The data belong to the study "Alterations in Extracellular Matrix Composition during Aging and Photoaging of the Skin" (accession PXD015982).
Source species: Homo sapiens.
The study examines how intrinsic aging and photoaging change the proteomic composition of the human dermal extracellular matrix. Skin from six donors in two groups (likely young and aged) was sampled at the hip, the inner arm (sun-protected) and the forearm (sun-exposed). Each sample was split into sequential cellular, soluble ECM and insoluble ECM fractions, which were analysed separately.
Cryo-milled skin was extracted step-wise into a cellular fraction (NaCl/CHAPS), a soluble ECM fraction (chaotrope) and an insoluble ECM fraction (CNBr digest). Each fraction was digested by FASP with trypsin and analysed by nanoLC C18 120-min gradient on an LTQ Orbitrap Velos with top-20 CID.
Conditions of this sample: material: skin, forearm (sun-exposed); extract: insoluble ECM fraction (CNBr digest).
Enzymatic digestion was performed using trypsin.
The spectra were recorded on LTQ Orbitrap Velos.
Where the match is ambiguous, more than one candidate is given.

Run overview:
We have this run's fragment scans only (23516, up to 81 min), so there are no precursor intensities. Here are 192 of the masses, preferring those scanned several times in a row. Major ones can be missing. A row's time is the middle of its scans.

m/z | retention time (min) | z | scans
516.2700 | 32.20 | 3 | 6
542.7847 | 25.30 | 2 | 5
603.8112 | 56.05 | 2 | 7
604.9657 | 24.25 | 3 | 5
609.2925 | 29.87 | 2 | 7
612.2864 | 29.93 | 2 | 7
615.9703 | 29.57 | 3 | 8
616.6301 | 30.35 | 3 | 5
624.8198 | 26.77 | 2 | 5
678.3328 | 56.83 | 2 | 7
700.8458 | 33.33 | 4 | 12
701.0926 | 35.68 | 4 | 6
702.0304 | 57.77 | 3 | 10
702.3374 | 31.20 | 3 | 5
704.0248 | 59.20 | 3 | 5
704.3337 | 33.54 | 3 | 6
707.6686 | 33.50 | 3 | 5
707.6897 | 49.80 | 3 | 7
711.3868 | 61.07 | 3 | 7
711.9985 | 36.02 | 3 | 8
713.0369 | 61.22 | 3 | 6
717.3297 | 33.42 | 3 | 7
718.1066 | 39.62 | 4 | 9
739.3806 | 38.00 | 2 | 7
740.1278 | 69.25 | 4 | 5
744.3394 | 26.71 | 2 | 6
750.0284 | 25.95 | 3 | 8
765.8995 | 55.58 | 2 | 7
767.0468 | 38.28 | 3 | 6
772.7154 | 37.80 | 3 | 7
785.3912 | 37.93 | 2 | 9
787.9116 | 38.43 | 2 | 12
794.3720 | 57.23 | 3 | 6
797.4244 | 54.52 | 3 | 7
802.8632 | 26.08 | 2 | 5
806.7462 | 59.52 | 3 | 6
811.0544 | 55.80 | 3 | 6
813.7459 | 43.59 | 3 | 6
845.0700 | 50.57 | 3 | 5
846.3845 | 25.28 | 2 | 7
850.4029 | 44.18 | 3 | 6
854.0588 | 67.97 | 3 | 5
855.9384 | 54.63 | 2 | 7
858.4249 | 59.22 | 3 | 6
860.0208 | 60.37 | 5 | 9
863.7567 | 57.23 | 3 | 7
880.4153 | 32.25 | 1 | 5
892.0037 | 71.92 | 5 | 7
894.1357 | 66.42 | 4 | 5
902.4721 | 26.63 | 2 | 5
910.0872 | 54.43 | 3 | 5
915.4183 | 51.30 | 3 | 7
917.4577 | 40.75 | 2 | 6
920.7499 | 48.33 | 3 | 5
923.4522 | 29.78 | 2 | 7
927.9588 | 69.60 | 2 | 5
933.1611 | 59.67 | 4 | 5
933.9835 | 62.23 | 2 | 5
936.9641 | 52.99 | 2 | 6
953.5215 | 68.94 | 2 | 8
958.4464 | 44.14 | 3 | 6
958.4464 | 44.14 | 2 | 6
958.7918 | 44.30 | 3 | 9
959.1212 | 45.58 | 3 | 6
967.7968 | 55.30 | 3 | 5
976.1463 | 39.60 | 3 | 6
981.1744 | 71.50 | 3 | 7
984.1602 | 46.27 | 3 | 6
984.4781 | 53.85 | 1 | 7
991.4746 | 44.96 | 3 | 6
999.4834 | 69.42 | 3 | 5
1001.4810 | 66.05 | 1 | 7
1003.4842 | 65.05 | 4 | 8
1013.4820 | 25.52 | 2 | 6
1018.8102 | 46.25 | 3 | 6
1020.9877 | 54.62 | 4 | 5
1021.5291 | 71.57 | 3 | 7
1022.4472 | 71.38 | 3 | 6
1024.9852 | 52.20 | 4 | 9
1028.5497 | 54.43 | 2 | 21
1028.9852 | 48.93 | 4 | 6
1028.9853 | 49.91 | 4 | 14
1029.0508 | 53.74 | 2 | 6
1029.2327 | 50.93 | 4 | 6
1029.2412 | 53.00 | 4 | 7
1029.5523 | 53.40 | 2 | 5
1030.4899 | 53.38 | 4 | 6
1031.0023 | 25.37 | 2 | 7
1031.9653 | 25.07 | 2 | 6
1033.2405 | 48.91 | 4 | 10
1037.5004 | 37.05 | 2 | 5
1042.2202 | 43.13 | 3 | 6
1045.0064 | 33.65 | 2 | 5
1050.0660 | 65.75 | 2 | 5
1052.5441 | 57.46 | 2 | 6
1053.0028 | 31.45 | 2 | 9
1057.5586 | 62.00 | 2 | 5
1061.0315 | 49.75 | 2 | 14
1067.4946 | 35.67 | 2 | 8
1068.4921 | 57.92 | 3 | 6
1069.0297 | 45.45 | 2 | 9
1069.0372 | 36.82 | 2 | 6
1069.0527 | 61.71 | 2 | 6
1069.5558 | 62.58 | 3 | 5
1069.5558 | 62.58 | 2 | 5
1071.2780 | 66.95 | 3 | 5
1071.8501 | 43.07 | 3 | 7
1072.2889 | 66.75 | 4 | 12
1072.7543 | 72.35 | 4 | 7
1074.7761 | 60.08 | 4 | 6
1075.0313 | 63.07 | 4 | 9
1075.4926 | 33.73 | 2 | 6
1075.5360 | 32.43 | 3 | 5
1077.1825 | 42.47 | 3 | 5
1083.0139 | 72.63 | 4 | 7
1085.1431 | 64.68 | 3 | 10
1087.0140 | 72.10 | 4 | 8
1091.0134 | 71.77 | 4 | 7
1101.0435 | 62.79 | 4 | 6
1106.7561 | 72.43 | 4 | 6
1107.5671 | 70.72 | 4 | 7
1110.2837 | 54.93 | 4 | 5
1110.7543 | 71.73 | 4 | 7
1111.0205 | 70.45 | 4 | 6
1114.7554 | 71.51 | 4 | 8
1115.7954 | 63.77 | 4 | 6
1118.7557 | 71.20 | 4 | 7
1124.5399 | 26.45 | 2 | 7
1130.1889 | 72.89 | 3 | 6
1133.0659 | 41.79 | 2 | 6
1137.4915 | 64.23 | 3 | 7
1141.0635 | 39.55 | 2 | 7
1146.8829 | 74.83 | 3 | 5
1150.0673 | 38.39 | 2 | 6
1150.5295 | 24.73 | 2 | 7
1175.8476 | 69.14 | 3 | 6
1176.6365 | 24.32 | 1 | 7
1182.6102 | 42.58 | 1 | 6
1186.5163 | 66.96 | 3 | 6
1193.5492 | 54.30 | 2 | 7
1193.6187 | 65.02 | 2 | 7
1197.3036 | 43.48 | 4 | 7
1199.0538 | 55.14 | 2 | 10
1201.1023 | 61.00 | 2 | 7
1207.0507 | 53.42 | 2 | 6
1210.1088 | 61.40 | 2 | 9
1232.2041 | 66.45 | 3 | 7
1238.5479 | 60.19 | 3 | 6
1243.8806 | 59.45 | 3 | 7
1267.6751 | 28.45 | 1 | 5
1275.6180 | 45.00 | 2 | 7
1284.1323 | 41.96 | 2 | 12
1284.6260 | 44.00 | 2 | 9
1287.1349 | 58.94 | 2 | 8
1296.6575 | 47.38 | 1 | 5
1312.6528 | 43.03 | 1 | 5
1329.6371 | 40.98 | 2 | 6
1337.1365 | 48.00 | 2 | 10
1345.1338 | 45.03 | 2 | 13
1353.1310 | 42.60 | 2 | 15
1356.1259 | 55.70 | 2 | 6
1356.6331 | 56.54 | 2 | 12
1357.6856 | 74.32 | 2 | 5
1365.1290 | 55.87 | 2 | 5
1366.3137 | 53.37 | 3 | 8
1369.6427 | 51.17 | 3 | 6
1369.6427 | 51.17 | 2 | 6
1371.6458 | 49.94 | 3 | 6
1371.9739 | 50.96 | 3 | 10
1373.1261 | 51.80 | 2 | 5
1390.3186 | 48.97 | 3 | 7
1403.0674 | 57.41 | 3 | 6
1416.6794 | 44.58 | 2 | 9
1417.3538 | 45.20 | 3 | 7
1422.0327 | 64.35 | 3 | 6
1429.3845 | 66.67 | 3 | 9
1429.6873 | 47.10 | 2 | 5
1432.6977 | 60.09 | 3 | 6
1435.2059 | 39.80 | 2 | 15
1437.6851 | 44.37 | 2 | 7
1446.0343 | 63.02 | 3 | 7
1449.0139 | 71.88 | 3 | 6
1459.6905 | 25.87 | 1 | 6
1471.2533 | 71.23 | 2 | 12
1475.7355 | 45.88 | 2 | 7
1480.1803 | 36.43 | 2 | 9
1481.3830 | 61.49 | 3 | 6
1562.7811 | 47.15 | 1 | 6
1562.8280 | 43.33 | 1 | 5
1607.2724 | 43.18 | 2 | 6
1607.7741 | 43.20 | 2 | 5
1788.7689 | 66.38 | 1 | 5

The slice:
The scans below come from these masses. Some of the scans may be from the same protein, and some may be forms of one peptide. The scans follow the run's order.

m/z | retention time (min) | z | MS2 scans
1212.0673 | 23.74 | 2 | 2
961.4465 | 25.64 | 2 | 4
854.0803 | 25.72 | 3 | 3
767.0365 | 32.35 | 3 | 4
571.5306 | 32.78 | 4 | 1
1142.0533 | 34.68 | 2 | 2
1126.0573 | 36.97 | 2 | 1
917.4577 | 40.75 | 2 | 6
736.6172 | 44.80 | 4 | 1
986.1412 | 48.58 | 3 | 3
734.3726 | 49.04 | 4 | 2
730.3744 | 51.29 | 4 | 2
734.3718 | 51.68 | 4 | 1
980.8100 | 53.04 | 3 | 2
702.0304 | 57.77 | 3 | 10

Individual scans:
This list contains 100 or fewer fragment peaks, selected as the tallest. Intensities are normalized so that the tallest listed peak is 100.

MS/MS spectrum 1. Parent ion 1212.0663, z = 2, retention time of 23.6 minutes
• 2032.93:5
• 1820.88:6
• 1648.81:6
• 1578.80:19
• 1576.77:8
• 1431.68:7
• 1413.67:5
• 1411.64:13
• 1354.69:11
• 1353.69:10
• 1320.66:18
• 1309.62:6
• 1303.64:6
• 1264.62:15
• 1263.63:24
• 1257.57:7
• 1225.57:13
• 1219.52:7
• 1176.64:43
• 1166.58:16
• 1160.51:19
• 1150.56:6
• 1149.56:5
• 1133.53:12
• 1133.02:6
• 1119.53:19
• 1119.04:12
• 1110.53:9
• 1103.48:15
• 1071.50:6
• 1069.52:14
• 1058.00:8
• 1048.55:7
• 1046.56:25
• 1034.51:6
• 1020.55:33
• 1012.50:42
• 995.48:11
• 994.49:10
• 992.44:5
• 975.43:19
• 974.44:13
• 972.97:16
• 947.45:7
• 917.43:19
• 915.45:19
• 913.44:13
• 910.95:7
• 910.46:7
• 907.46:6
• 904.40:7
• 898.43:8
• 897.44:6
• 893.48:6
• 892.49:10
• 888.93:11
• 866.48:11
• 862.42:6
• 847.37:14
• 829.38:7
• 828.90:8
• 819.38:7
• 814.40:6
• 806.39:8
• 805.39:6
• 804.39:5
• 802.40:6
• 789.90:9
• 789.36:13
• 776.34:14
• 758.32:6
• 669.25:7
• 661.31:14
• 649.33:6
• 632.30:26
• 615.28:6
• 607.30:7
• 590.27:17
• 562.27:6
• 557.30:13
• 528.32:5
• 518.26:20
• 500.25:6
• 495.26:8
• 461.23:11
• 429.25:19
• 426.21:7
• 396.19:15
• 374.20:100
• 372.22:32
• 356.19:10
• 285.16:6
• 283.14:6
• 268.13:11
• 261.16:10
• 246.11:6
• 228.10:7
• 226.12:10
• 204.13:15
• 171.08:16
Call: GEP(ox)GPQGHAGAQGPPGPP(ox)GINGSP(ox)GGK (70%)
Assignments: 171.08: internal P(ox)G, 204.13: y2, 226.12: internal PQ, 228.10: internal P(ox)GG, 261.16: y3, 268.13: internal P(ox)GP, 283.14: internal GPQ, 285.16: internal GIN, 356.19: y4-H2O, 374.20: y4, 396.19: internal P(ox)GPQ, 461.23: y5, 495.26: internal PP(ox)GIN, 500.25: y6-H2O, 518.26: y6, 590.27: internal P(ox)GPQGH, 615.28: y7-NH3, 632.30: y7, 758.32: b8-H2O, 776.34: b8, 802.40: y9, 819.38: a9, 847.37: b9, 897.44: y10-H2O, 898.43: y10-NH3, 915.45: y10, 975.43: b11, 994.49: y11-H2O, 995.48: y11-NH3, 1012.50: y11, 1069.52: y12, 1103.48: b12, 1110.53: y25-NH3²⁺, 1119.04: y25²⁺, 1119.53: y25²⁺ M+1, 1149.56: y13-NH3, 1150.56: y13-NH3 M+1, 1160.51: b13, 1166.58: y13, 1257.57: b14, 1263.63: y14, 1303.64: y15-NH3, 1320.66: y15, 1411.64: b16, 1431.68: y16-NH3, 1576.77: y18

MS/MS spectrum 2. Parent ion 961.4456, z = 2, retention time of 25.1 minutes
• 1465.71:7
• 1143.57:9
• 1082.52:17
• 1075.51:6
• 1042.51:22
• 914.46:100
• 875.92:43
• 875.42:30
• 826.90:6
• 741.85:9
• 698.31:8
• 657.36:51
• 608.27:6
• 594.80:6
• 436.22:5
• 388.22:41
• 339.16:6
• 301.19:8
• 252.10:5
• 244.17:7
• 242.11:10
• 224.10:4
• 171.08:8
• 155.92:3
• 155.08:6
Call: DGPP(ox)GPAGNTGAP(ox)GSP(ox)GVSGPK (40%)
Assignments: 155.08: internal GP, 171.08: internal P(ox)G, 242.11: a3, 244.17: y2, 252.10: b3-H2O, 301.19: y3, 339.16: internal P(ox)GPA, 388.22: y4, 436.22: internal PP(ox)GPA, 608.27: b7, 657.36: y7, 826.90: y19²⁺, 875.42: y20²⁺, 875.92: y20²⁺ M+1, 914.46: y10, 1042.51: y12, 1143.57: y13, 1465.71: y17-NH3

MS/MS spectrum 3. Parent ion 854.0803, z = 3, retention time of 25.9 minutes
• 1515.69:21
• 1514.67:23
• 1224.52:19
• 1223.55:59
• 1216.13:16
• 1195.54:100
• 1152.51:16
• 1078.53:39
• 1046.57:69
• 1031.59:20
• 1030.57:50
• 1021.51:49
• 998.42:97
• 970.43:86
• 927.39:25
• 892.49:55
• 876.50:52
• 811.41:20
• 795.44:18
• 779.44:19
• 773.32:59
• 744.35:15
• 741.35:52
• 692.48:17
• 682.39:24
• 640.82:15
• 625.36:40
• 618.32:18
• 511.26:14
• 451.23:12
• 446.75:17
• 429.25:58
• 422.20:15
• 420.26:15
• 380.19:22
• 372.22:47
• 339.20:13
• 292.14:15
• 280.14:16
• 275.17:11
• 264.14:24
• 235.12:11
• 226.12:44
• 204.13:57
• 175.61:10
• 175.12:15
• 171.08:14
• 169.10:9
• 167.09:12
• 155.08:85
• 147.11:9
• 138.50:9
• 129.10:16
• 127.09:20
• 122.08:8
Call: GDRGENGSPGAPGAPGHPGPP(ox)GPVGPAGK (55%) or GDRGENGSPGAPGAPGHP(ox)GPPGPVGPAGK (10%)
The site of the modification is ambiguous.
Assignments for the first candidate: 127.09: internal PG-CO, 129.10: y1-H2O, 147.11: y1, 155.08: internal PG, 169.10: internal AP, 171.08: internal P(ox)G, 204.13: y2, 226.12: internal PGA, 235.12: internal HP, 275.17: y3, 292.14: internal PGH, 372.22: y4, 380.19: internal PGAPG, 422.20: internal PGPP(ox)G, 429.25: y5, 446.75: y10²⁺, 451.23: internal PGAPGA, 625.36: y7, 682.39: y8, 773.32: b8, 795.44: y9, 892.49: y10, 927.39: b10, 970.43: a11, 998.42: b11, 1046.57: y12, 1152.51: b13, 1195.54: a14, 1223.55: b14, 1514.67: b17

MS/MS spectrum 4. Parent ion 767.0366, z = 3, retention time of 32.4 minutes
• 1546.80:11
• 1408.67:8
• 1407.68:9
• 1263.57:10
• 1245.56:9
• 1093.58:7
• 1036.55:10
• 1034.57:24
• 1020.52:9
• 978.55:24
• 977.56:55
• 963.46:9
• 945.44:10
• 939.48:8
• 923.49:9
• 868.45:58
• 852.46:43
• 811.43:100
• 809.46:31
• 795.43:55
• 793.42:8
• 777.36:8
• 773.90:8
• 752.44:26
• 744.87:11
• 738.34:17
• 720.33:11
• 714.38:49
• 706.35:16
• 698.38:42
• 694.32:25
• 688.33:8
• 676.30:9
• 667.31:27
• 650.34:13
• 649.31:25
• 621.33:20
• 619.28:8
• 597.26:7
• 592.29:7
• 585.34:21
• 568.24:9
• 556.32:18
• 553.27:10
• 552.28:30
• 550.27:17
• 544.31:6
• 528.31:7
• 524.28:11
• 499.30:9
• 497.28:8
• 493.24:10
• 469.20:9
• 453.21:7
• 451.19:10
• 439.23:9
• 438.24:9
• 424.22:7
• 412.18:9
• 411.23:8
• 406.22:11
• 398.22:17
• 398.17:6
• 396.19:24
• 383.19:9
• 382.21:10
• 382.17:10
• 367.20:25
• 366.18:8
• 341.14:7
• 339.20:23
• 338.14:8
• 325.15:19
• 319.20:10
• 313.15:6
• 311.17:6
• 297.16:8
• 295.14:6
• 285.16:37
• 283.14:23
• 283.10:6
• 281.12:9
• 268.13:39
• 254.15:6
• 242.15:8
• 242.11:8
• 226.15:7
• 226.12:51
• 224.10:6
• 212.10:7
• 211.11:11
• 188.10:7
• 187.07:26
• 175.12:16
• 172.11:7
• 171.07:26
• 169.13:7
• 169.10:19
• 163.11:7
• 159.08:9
Call: GEGGPP(ox)GVAGPP(ox)GGSGPAGP(ox)P(ox)GPQGVK (65%)
Assignments: 159.08: a2, 187.07: b2, 212.10: internal GGP, 224.10: internal SGP-H2O, 226.12: internal AGP, 242.11: internal SGP, 268.13: internal GPP(ox), 283.10: b4-H2O, 283.14: internal GPQ, 285.16: internal QGV, 313.15: internal SGPA, 325.15: internal GGPP(ox), 341.14: internal EGGP, 367.20: internal PP(ox)GV, 382.21: internal PQGV, 396.19: internal P(ox)GPQ, 398.17: b5, 406.22: y8²⁺, 412.18: internal PP(ox)GGS, 438.24: internal PP(ox)GVA, 453.21: internal P(ox)GPQG, 469.20: internal PP(ox)GGSG, 528.31: y5, 552.28: internal P(ox)GPQGV, 568.24: b7, 585.34: y6, 667.31: b8, 698.38: y7, 720.33: b9-H2O, 738.34: b9, 777.36: b10-H2O, 811.43: y8, 868.45: y9, 939.48: y10, 1036.55: y11, 1093.58: y12, 1245.56: b16-H2O, 1263.57: b16, 1407.68: y16

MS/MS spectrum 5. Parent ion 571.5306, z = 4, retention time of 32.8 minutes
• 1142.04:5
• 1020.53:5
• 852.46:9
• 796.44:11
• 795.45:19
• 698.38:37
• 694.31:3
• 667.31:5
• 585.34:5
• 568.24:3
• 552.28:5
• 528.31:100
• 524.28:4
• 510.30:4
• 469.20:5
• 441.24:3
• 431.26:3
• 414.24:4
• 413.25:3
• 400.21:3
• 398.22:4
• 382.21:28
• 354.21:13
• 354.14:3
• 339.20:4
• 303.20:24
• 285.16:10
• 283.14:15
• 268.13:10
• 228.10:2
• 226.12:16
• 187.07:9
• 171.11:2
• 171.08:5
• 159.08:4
Call: GEGGPP(ox)GVAGPP(ox)GGSGPAGPP(ox)GPQGVK (35%)
Assignments: 159.08: a2, 171.08: internal P(ox)G, 171.11: internal VA, 187.07: b2, 226.12: internal PQ, 228.10: internal P(ox)GG, 268.13: internal GPP(ox), 283.14: internal GPQ, 285.16: internal QGV, 303.20: y3, 382.21: internal PQGV, 398.22: y8²⁺, 413.25: y4-H2O, 414.24: y4-NH3, 431.26: y4, 469.20: internal PP(ox)GGSG, 528.31: y5, 552.28: internal P(ox)GPQGV, 568.24: b7, 585.34: y6, 667.31: b8, 698.38: y7, 795.45: y8, 852.46: y9, 1020.53: y11

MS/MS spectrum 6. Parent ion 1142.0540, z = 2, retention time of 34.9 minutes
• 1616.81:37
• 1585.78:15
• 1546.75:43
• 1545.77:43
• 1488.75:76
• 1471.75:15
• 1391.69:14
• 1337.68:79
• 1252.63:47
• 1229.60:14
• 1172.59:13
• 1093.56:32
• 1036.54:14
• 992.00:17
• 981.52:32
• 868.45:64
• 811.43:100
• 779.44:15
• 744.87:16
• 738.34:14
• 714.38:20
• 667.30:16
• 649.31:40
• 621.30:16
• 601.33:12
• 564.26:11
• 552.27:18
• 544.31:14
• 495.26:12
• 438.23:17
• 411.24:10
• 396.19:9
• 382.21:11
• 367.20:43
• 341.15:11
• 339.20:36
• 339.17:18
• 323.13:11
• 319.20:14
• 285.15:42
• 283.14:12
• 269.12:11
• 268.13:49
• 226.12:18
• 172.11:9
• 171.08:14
Call: GEGGPP(ox)GVAGPPGGSGPAGPP(ox)GP(ox)QGVK (35%)
Assignments: 171.08: internal P(ox)G, 226.12: internal AGP, 268.13: internal GPP(ox), 283.14: internal GPAG, 285.15: internal QGV, 339.17: internal AGPP(ox), 341.15: internal EGGP, 367.20: internal PP(ox)GV, 396.19: internal PPGGS, 438.23: internal PP(ox)GVA, 495.26: internal PP(ox)GVAG, 544.31: y5, 601.33: y6, 667.30: b8, 714.38: y7, 738.34: b9, 744.87: y17²⁺, 811.43: y8, 868.45: y9, 992.00: y23²⁺, 1036.54: y11, 1093.56: y12, 1391.69: y16, 1488.75: y17, 1545.77: y18, 1616.81: y19

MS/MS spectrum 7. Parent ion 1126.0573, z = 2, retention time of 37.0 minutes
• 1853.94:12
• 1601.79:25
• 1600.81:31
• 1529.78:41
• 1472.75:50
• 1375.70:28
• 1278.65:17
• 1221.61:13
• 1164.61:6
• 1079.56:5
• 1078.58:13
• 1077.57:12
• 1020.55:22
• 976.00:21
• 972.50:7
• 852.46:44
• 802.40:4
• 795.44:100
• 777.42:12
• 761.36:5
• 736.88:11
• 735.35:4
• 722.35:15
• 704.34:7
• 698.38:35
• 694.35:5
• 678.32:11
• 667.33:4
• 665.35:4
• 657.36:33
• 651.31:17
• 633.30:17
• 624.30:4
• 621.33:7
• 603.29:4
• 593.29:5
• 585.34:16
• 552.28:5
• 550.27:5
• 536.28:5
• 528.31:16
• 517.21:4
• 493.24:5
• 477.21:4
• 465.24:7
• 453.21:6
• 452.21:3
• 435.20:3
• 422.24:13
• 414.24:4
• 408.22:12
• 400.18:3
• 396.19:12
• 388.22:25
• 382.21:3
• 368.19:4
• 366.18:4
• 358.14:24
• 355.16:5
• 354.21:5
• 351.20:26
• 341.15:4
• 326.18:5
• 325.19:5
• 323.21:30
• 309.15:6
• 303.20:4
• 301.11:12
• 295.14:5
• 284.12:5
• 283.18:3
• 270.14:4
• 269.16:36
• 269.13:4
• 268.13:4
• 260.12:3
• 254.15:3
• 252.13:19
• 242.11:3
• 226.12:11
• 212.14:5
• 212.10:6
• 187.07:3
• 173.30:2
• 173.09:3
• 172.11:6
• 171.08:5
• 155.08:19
Call: GEGGPPGVAGPPGGSGPAGPP(ox)GPQGVK (90%)
Assignments: 155.08: internal GP, 171.08: internal P(ox)G, 187.07: b2, 212.10: internal GGP, 226.12: internal PQ, 242.11: internal SGP, 252.13: internal GPP, 254.15: internal PGV, 268.13: internal GPP(ox), 301.11: b4, 303.20: y3, 309.15: internal GGPP, 325.19: internal PGVA, 341.15: internal EGGP, 351.20: internal PPGV, 382.21: internal PQGV, 396.19: internal P(ox)GPQ, 414.24: y4-NH3, 422.24: internal PPGVA, 453.21: internal P(ox)GPQG, 477.21: b6-H2O, 493.24: internal PP(ox)GPQ, 528.31: y5, 552.28: internal P(ox)GPQGV, 585.34: y6, 633.30: b8-H2O, 651.31: b8, 694.35: a9, 698.38: y7, 704.34: b9-H2O, 722.35: b9, 736.88: y17²⁺, 761.36: b10-H2O, 795.44: y8, 852.46: y9, 976.00: y23²⁺, 1020.55: y11, 1077.57: y12, 1078.58: y12 M+1, 1164.61: y13, 1221.61: y14, 1278.65: y15, 1375.70: y16, 1472.75: y17, 1529.78: y18, 1600.81: y19, 1853.94: y22

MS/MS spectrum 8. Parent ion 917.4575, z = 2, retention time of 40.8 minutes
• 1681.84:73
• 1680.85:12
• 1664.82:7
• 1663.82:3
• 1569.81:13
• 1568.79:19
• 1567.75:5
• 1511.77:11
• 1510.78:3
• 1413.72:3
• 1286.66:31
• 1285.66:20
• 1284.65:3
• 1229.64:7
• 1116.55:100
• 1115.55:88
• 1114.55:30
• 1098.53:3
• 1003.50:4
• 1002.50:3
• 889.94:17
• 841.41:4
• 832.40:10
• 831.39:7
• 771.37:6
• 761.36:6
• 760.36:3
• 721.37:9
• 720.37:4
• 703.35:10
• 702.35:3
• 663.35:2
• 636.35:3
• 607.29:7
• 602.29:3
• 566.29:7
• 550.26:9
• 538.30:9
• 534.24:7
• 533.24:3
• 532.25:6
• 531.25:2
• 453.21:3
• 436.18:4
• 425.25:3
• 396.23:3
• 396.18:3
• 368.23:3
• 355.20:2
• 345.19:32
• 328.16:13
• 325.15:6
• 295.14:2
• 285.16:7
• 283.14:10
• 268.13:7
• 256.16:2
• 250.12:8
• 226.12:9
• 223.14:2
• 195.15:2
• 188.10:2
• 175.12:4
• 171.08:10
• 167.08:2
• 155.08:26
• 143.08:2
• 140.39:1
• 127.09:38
Call: GPP(ox)GPQGLP(ox)GLAGTAGEP(ox)GR (65%) or GP(ox)PGPQGLP(ox)GLAGTAGEP(ox)GR (5%)
The site of the modification is ambiguous.
Assignments for the first candidate: 127.09: a2, 155.08: b2, 175.12: y1, 250.12: b3-H2O, 268.13: b3, 283.14: internal GPQ, 325.15: b4, 328.16: y3-NH3, 345.19: y3, 355.20: internal P(ox)GLA, 453.21: internal P(ox)GPQG, 531.25: y5, 532.25: b6-H2O, 533.24: b6-NH3, 550.26: b6, 566.29: internal P(ox)GPQGL, 602.29: y6, 607.29: b7, 702.35: b8-H2O, 720.37: b8, 760.36: y8, 831.39: y9, 1114.55: y12, 1284.65: y14, 1285.66: b15-H2O, 1286.66: b15-H2O M+1

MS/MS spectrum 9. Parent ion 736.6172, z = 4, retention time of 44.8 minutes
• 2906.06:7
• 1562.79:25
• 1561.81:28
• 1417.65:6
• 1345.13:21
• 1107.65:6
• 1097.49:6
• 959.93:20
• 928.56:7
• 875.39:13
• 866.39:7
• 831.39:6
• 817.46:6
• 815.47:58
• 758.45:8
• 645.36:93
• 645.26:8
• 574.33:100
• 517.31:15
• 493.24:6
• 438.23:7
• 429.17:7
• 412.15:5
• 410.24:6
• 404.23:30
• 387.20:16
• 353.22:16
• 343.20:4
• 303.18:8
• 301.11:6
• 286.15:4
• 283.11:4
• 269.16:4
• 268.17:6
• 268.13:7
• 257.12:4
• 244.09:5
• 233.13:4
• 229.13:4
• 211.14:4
Call: GDAGQP(ox)GEKGSPGAQGPP(ox)GAP(ox)GPLGIAGITGAR (10%) or GDAGQPGEKGSP(ox)GAQGPP(ox)GAP(ox)GPLGIAGITGAR (10%)
The site of the modification is ambiguous.
Assignments for the first candidate: 211.14: internal PL, 229.13: y2-NH3, 244.09: b3, 257.12: internal AGQ, 268.13: internal GPP(ox), 268.17: internal GPL, 283.11: b4-H2O, 286.15: y3-NH3, 301.11: b4, 303.18: y3, 343.20: internal AGIT, 387.20: y4-NH3, 404.23: y4, 412.15: b5-NH3, 429.17: b5, 438.23: internal P(ox)GPLG, 517.31: y5, 574.33: y6, 645.36: y7, 758.45: y8, 815.47: y9, 866.39: b20-NH3²⁺, 928.56: y10, 959.93: b22²⁺, 1097.49: b12

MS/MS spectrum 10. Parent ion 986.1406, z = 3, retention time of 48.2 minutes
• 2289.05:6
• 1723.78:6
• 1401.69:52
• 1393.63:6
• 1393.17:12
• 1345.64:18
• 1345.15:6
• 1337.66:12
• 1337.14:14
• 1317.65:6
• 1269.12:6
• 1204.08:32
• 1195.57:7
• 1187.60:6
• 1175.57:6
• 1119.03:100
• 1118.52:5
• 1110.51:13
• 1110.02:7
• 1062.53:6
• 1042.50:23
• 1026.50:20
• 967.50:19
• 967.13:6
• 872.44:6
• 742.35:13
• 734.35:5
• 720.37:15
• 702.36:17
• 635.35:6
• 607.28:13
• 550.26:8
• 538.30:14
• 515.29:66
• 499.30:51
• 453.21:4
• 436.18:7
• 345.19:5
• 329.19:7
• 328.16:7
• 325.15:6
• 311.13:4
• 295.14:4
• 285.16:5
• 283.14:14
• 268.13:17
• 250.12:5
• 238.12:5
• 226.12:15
Call: GPP(ox)GPQGLPGLAGTAGEP(ox)GRDGNPGSDGLP(ox)GR (25%) or GPP(ox)GPQGLP(ox)GLAGTAGEPGRDGNPGSDGLP(ox)GR (5%)
The site of the modification is ambiguous.
Assignments for the first candidate: 226.12: internal PQ, 250.12: b3-H2O, 268.13: b3, 283.14: internal GPQ, 325.15: b4, 328.16: y3-NH3, 345.19: y3, 453.21: internal P(ox)GPQG, 515.29: y5, 550.26: b6, 607.28: b7, 702.36: b8-H2O, 720.37: b8, 742.35: y15²⁺, 967.13: y31³⁺, 1042.50: y11, 1110.02: y24-H2O²⁺, 1110.51: y24-NH3²⁺, 1119.03: y24²⁺, 1175.57: y25²⁺, 1195.57: y26-NH3²⁺, 1204.08: y26²⁺, 1345.15: y29²⁺, 1345.64: y29²⁺ M+1, 1393.17: y30-NH3²⁺, 1401.69: y30²⁺, 1723.78: y18-NH3

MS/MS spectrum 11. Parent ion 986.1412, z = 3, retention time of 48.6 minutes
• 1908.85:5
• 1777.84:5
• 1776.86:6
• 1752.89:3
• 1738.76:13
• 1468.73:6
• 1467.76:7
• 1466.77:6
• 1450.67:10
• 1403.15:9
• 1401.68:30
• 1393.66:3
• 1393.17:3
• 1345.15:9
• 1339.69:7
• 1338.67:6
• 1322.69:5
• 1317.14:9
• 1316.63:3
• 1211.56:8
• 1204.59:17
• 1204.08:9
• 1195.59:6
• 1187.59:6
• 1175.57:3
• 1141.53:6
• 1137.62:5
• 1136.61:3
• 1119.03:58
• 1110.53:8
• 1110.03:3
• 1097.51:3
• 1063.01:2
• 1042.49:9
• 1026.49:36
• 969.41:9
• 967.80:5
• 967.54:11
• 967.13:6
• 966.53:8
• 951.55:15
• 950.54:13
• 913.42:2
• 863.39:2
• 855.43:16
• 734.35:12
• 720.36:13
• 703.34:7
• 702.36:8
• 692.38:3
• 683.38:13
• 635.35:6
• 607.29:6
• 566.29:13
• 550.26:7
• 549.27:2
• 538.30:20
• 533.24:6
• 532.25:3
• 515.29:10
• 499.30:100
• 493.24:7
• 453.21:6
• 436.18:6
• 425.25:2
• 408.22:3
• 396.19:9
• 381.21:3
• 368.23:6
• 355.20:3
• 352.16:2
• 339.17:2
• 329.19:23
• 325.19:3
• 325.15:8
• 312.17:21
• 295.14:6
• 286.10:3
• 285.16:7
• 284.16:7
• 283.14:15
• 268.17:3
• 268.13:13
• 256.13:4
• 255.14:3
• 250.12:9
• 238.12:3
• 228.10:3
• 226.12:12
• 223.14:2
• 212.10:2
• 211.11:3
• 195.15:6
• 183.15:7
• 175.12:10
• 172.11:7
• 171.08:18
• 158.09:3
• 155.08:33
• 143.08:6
Call: GPP(ox)GPQGLP(ox)GLAGTAGEP(ox)GRDGNPGSDGLPGR (40%)
Assignments: 143.08: internal P(ox)G-CO, 155.08: b2, 158.09: y1-NH3, 171.08: internal P(ox)G, 175.12: y1, 211.11: internal PP(ox), 212.10: internal NP, 226.12: internal PQ, 250.12: b3-H2O, 268.13: b3, 268.17: internal GLP, 283.14: internal GPQ, 284.16: internal GLP(ox), 312.17: y3-NH3, 325.15: b4, 325.19: internal GLPG, 329.19: y3, 355.20: internal P(ox)GLA, 396.19: internal P(ox)GPQ, 425.25: y4-NH3, 453.21: internal P(ox)GPQG, 493.24: internal PP(ox)GPQ, 499.30: y5, 532.25: b6-H2O, 533.24: b6-NH3, 550.26: b6, 566.29: internal P(ox)GPQGL, 607.29: b7, 692.38: a8, 702.36: b8-H2O, 703.34: b8-NH3, 720.36: b8, 734.35: y15²⁺, 855.43: y9, 913.42: y19²⁺, 967.13: y31³⁺, 1026.49: y11, 1042.49: b23-H2O²⁺, 1110.03: y24-H2O²⁺, 1110.53: y24-NH3²⁺, 1119.03: y24²⁺, 1141.53: y12, 1175.57: y25²⁺, 1195.59: y26-NH3²⁺, 1204.08: y26²⁺, 1204.59: y26²⁺ M+1, 1316.63: y28²⁺, 1345.15: y29²⁺, 1393.17: y30-NH3²⁺, 1401.68: y30²⁺, 1450.67: y15-NH3

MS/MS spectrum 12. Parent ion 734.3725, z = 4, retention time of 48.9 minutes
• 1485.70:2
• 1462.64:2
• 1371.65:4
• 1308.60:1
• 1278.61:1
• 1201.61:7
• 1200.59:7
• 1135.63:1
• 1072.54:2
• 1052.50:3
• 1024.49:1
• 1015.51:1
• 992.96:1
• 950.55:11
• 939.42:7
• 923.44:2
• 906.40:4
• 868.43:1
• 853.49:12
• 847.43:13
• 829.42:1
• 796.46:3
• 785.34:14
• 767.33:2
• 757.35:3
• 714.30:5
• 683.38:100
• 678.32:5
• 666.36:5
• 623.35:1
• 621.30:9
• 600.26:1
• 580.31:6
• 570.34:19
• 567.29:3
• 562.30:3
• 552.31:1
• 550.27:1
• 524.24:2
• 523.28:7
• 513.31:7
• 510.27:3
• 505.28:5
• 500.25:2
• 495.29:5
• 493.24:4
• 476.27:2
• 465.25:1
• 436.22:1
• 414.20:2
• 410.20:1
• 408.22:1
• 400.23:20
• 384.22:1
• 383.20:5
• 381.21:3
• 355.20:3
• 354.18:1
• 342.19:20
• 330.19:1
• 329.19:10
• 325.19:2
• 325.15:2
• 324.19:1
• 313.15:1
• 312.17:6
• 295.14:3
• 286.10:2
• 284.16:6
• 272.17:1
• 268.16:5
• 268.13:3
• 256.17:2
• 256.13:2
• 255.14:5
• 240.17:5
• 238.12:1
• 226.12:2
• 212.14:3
Call: GPTGPIGPP(ox)GPAGQP(ox)GDKGEGGAPGLP(ox)GIAGPR (70%)
Assignments: 226.12: internal GPA, 238.12: b3-H2O, 255.14: y2-NH3, 256.13: b3, 268.13: internal GPP(ox), 268.16: internal GPI, 272.17: y2, 284.16: internal GLP(ox), 286.10: internal P(ox)GD, 295.14: b4-H2O, 312.17: y3-NH3, 313.15: b4, 325.15: internal GPP(ox)G, 325.19: internal GPIG, 329.19: y3, 342.19: y7²⁺, 354.18: internal PAGQ, 355.20: internal P(ox)GIA, 381.21: internal IGPP(ox), 383.20: y4-NH3, 400.23: y4, 410.20: b5, 414.20: internal P(ox)GDK, 436.22: internal PP(ox)GPA, 493.24: internal PP(ox)GPAG, 495.29: a6, 505.28: b6-H2O, 513.31: y5, 523.28: b6, 524.24: internal P(ox)GPAGQ, 552.31: a7, 562.30: b7-H2O, 570.34: y6, 580.31: b7, 600.26: internal P(ox)GDKGE, 666.36: y7-NH3, 683.38: y7, 796.46: y8, 829.42: b10-H2O, 847.43: b10, 853.49: y9, 923.44: y20-NH3²⁺, 950.55: y10, 992.96: b23²⁺, 1015.51: b12, 1072.54: b13, 1135.63: y13, 1200.59: b14, 1485.70: b17

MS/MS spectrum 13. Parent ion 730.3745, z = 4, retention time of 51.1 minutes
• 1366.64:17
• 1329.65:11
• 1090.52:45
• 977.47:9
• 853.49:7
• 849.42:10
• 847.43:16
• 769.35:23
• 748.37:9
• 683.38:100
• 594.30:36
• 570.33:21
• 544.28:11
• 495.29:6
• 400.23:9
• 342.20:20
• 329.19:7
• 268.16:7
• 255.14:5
Call: GPTGPIGPP(ox)GPAGQPGDKGEGGAPGLP(ox)GIAGPR (20%) or GPTGPIGPPGPAGQP(ox)GDKGEGGAPGLP(ox)GIAGPR (5%) or GPTGPIGPPGPAGQPGDKGEGGAP(ox)GLP(ox)GIAGPR (5%)
The site of the modification is ambiguous.
Assignments for the first candidate: 255.14: y2-NH3, 268.16: internal GPI, 329.19: y3, 342.20: y7²⁺, 400.23: y4, 570.33: y6, 683.38: y7, 847.43: b10, 853.49: y9

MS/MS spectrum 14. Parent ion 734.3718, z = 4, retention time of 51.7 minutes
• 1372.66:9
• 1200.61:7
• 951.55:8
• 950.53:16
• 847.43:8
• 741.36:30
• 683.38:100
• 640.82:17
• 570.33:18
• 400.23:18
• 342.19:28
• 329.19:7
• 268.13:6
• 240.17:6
Call: GPTGPIGPP(ox)GPAGQP(ox)GDKGEGGAPGLP(ox)GIAGPR (30%)
Assignments: 268.13: internal GPP(ox), 329.19: y3, 342.19: y7²⁺, 400.23: y4, 570.33: y6, 683.38: y7, 847.43: b10, 950.53: y10

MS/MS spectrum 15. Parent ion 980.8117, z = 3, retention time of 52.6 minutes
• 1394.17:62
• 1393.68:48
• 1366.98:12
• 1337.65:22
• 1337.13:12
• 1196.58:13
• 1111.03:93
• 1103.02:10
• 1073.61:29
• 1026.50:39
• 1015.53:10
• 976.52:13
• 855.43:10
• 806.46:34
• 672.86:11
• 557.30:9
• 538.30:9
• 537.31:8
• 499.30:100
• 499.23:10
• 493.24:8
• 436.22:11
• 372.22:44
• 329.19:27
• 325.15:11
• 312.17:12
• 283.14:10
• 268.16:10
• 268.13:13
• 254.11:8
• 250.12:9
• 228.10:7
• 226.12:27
Call: GPP(ox)GPQGLPGLAGTAGEP(ox)GRDGNPGSDGLPGR (20%) or GPP(ox)GPQGLP(ox)GLAGTAGEPGRDGNPGSDGLPGR (20%)
The site of the modification is ambiguous.
Assignments for the first candidate: 226.12: internal PQ, 250.12: b3-H2O, 268.13: b3, 268.16: internal GLP, 283.14: internal GPQ, 312.17: y3-NH3, 325.15: b4, 329.19: y3, 493.24: internal PP(ox)GPQ, 499.30: y5, 855.43: y9, 1026.50: y11, 1111.03: y24²⁺, 1337.13: y29²⁺, 1393.68: y30²⁺

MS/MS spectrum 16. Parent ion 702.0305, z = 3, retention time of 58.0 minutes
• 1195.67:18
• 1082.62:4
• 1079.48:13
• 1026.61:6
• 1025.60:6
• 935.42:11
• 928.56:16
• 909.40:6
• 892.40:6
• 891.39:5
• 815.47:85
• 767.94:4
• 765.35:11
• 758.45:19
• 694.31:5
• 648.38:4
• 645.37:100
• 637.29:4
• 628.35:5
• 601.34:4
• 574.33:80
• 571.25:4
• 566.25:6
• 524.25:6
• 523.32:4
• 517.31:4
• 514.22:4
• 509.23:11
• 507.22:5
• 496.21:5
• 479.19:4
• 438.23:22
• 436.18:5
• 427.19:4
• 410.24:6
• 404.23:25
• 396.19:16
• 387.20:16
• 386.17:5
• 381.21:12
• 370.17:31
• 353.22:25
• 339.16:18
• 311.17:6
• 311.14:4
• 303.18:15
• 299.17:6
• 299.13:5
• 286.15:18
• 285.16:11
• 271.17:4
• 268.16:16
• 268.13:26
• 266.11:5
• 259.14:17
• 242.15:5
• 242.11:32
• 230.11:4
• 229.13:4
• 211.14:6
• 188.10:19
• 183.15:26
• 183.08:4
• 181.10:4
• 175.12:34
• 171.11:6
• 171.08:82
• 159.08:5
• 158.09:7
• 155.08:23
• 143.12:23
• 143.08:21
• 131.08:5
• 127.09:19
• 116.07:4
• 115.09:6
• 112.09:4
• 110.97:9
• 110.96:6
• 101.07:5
Call: GSP(ox)GAQGPP(ox)GAP(ox)GPLGIAGITGAR (65%)
Assignments: 101.07: imm(Q), 112.09: imm(R-NH3), 127.09: internal GP-CO, 131.08: internal TG-CO, 143.08: internal P(ox)G-CO, 143.12: internal LG-CO, 155.08: internal GP, 158.09: y1-NH3, 159.08: internal TG, 171.08: internal P(ox)G, 171.11: internal LG, 175.12: y1, 183.15: internal PL-CO, 211.14: internal PL, 229.13: y2-NH3, 230.11: a3, 242.11: internal P(ox)GA, 242.15: internal GIA, 268.13: internal GPP(ox), 268.16: internal GPL, 286.15: y3-NH3, 299.13: internal GAP(ox)G, 299.17: internal GIAG, 303.18: y3, 339.16: internal PP(ox)GA, 370.17: internal P(ox)GAQ, 381.21: internal P(ox)GPL, 386.17: b5, 387.20: y4-NH3, 396.19: internal QGPP(ox), 404.23: y4, 427.19: internal P(ox)GAQG, 438.23: internal P(ox)GPLG, 496.21: b6-H2O, 509.23: internal PP(ox)GAP(ox)G, 514.22: b6, 517.31: y5, 524.25: internal P(ox)GAQGP, 574.33: y6, 628.35: y7-NH3, 645.37: y7, 758.45: y8, 815.47: y9, 891.39: b11-H2O, 909.40: b11, 928.56: y10, 1025.60: y11, 1026.61: y11 M+1, 1079.48: b13, 1082.62: y12, 1195.67: y13

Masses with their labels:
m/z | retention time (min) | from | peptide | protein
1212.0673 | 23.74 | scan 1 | GEP(ox)GPQGHAGAQGPPGPP(ox)GINGSP(ox)GGK (uncertain) | COL3A1, if the peptide is right
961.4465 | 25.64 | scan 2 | DGPP(ox)GPAGNTGAP(ox)GSP(ox)GVSGPK (only a guess) | COL3A1, if the peptide is right
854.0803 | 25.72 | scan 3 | GDRGENGSPGAPGAPGHPGPP(ox)GPVGPAGK (uncertain) | COL3A1, if the peptide is right
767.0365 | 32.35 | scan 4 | GEGGPP(ox)GVAGPP(ox)GGSGPAGP(ox)P(ox)GPQGVK (uncertain) | COL3A1, if the peptide is right
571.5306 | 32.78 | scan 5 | GEGGPP(ox)GVAGPP(ox)GGSGPAGPP(ox)GPQGVK (only a guess) | COL3A1, if the peptide is right
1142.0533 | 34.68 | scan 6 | GEGGPP(ox)GVAGPPGGSGPAGPP(ox)GP(ox)QGVK (only a guess) | COL3A1, if the peptide is right
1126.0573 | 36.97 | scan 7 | GEGGPPGVAGPPGGSGPAGPP(ox)GPQGVK | COL3A1
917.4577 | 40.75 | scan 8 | GPP(ox)GPQGLP(ox)GLAGTAGEP(ox)GR (uncertain) | COL3A1, if the peptide is right
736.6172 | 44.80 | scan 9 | GDAGQP(ox)GEKGSPGAQGPP(ox)GAP(ox)GPLGIAGITGAR (only a guess) | COL3A1, if the peptide is right
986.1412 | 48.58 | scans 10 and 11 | GPP(ox)GPQGLP(ox)GLAGTAGEP(ox)GRDGNPGSDGLPGR (only a guess) | COL3A1, if the peptide is right
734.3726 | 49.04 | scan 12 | GPTGPIGPP(ox)GPAGQP(ox)GDKGEGGAPGLP(ox)GIAGPR (uncertain) | COL3A1, if the peptide is right
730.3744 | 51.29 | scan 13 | GPTGPIGPP(ox)GPAGQPGDKGEGGAPGLP(ox)GIAGPR (only a guess) | COL3A1, if the peptide is right
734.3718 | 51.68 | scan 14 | GPTGPIGPP(ox)GPAGQP(ox)GDKGEGGAPGLP(ox)GIAGPR (only a guess) | COL3A1, if the peptide is right
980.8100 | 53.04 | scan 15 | GPP(ox)GPQGLPGLAGTAGEP(ox)GRDGNPGSDGLPGR (only a guess) | COL3A1, if the peptide is right
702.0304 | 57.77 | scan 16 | GSP(ox)GAQGPP(ox)GAP(ox)GPLGIAGITGAR (uncertain) | COL3A1, if the peptide is right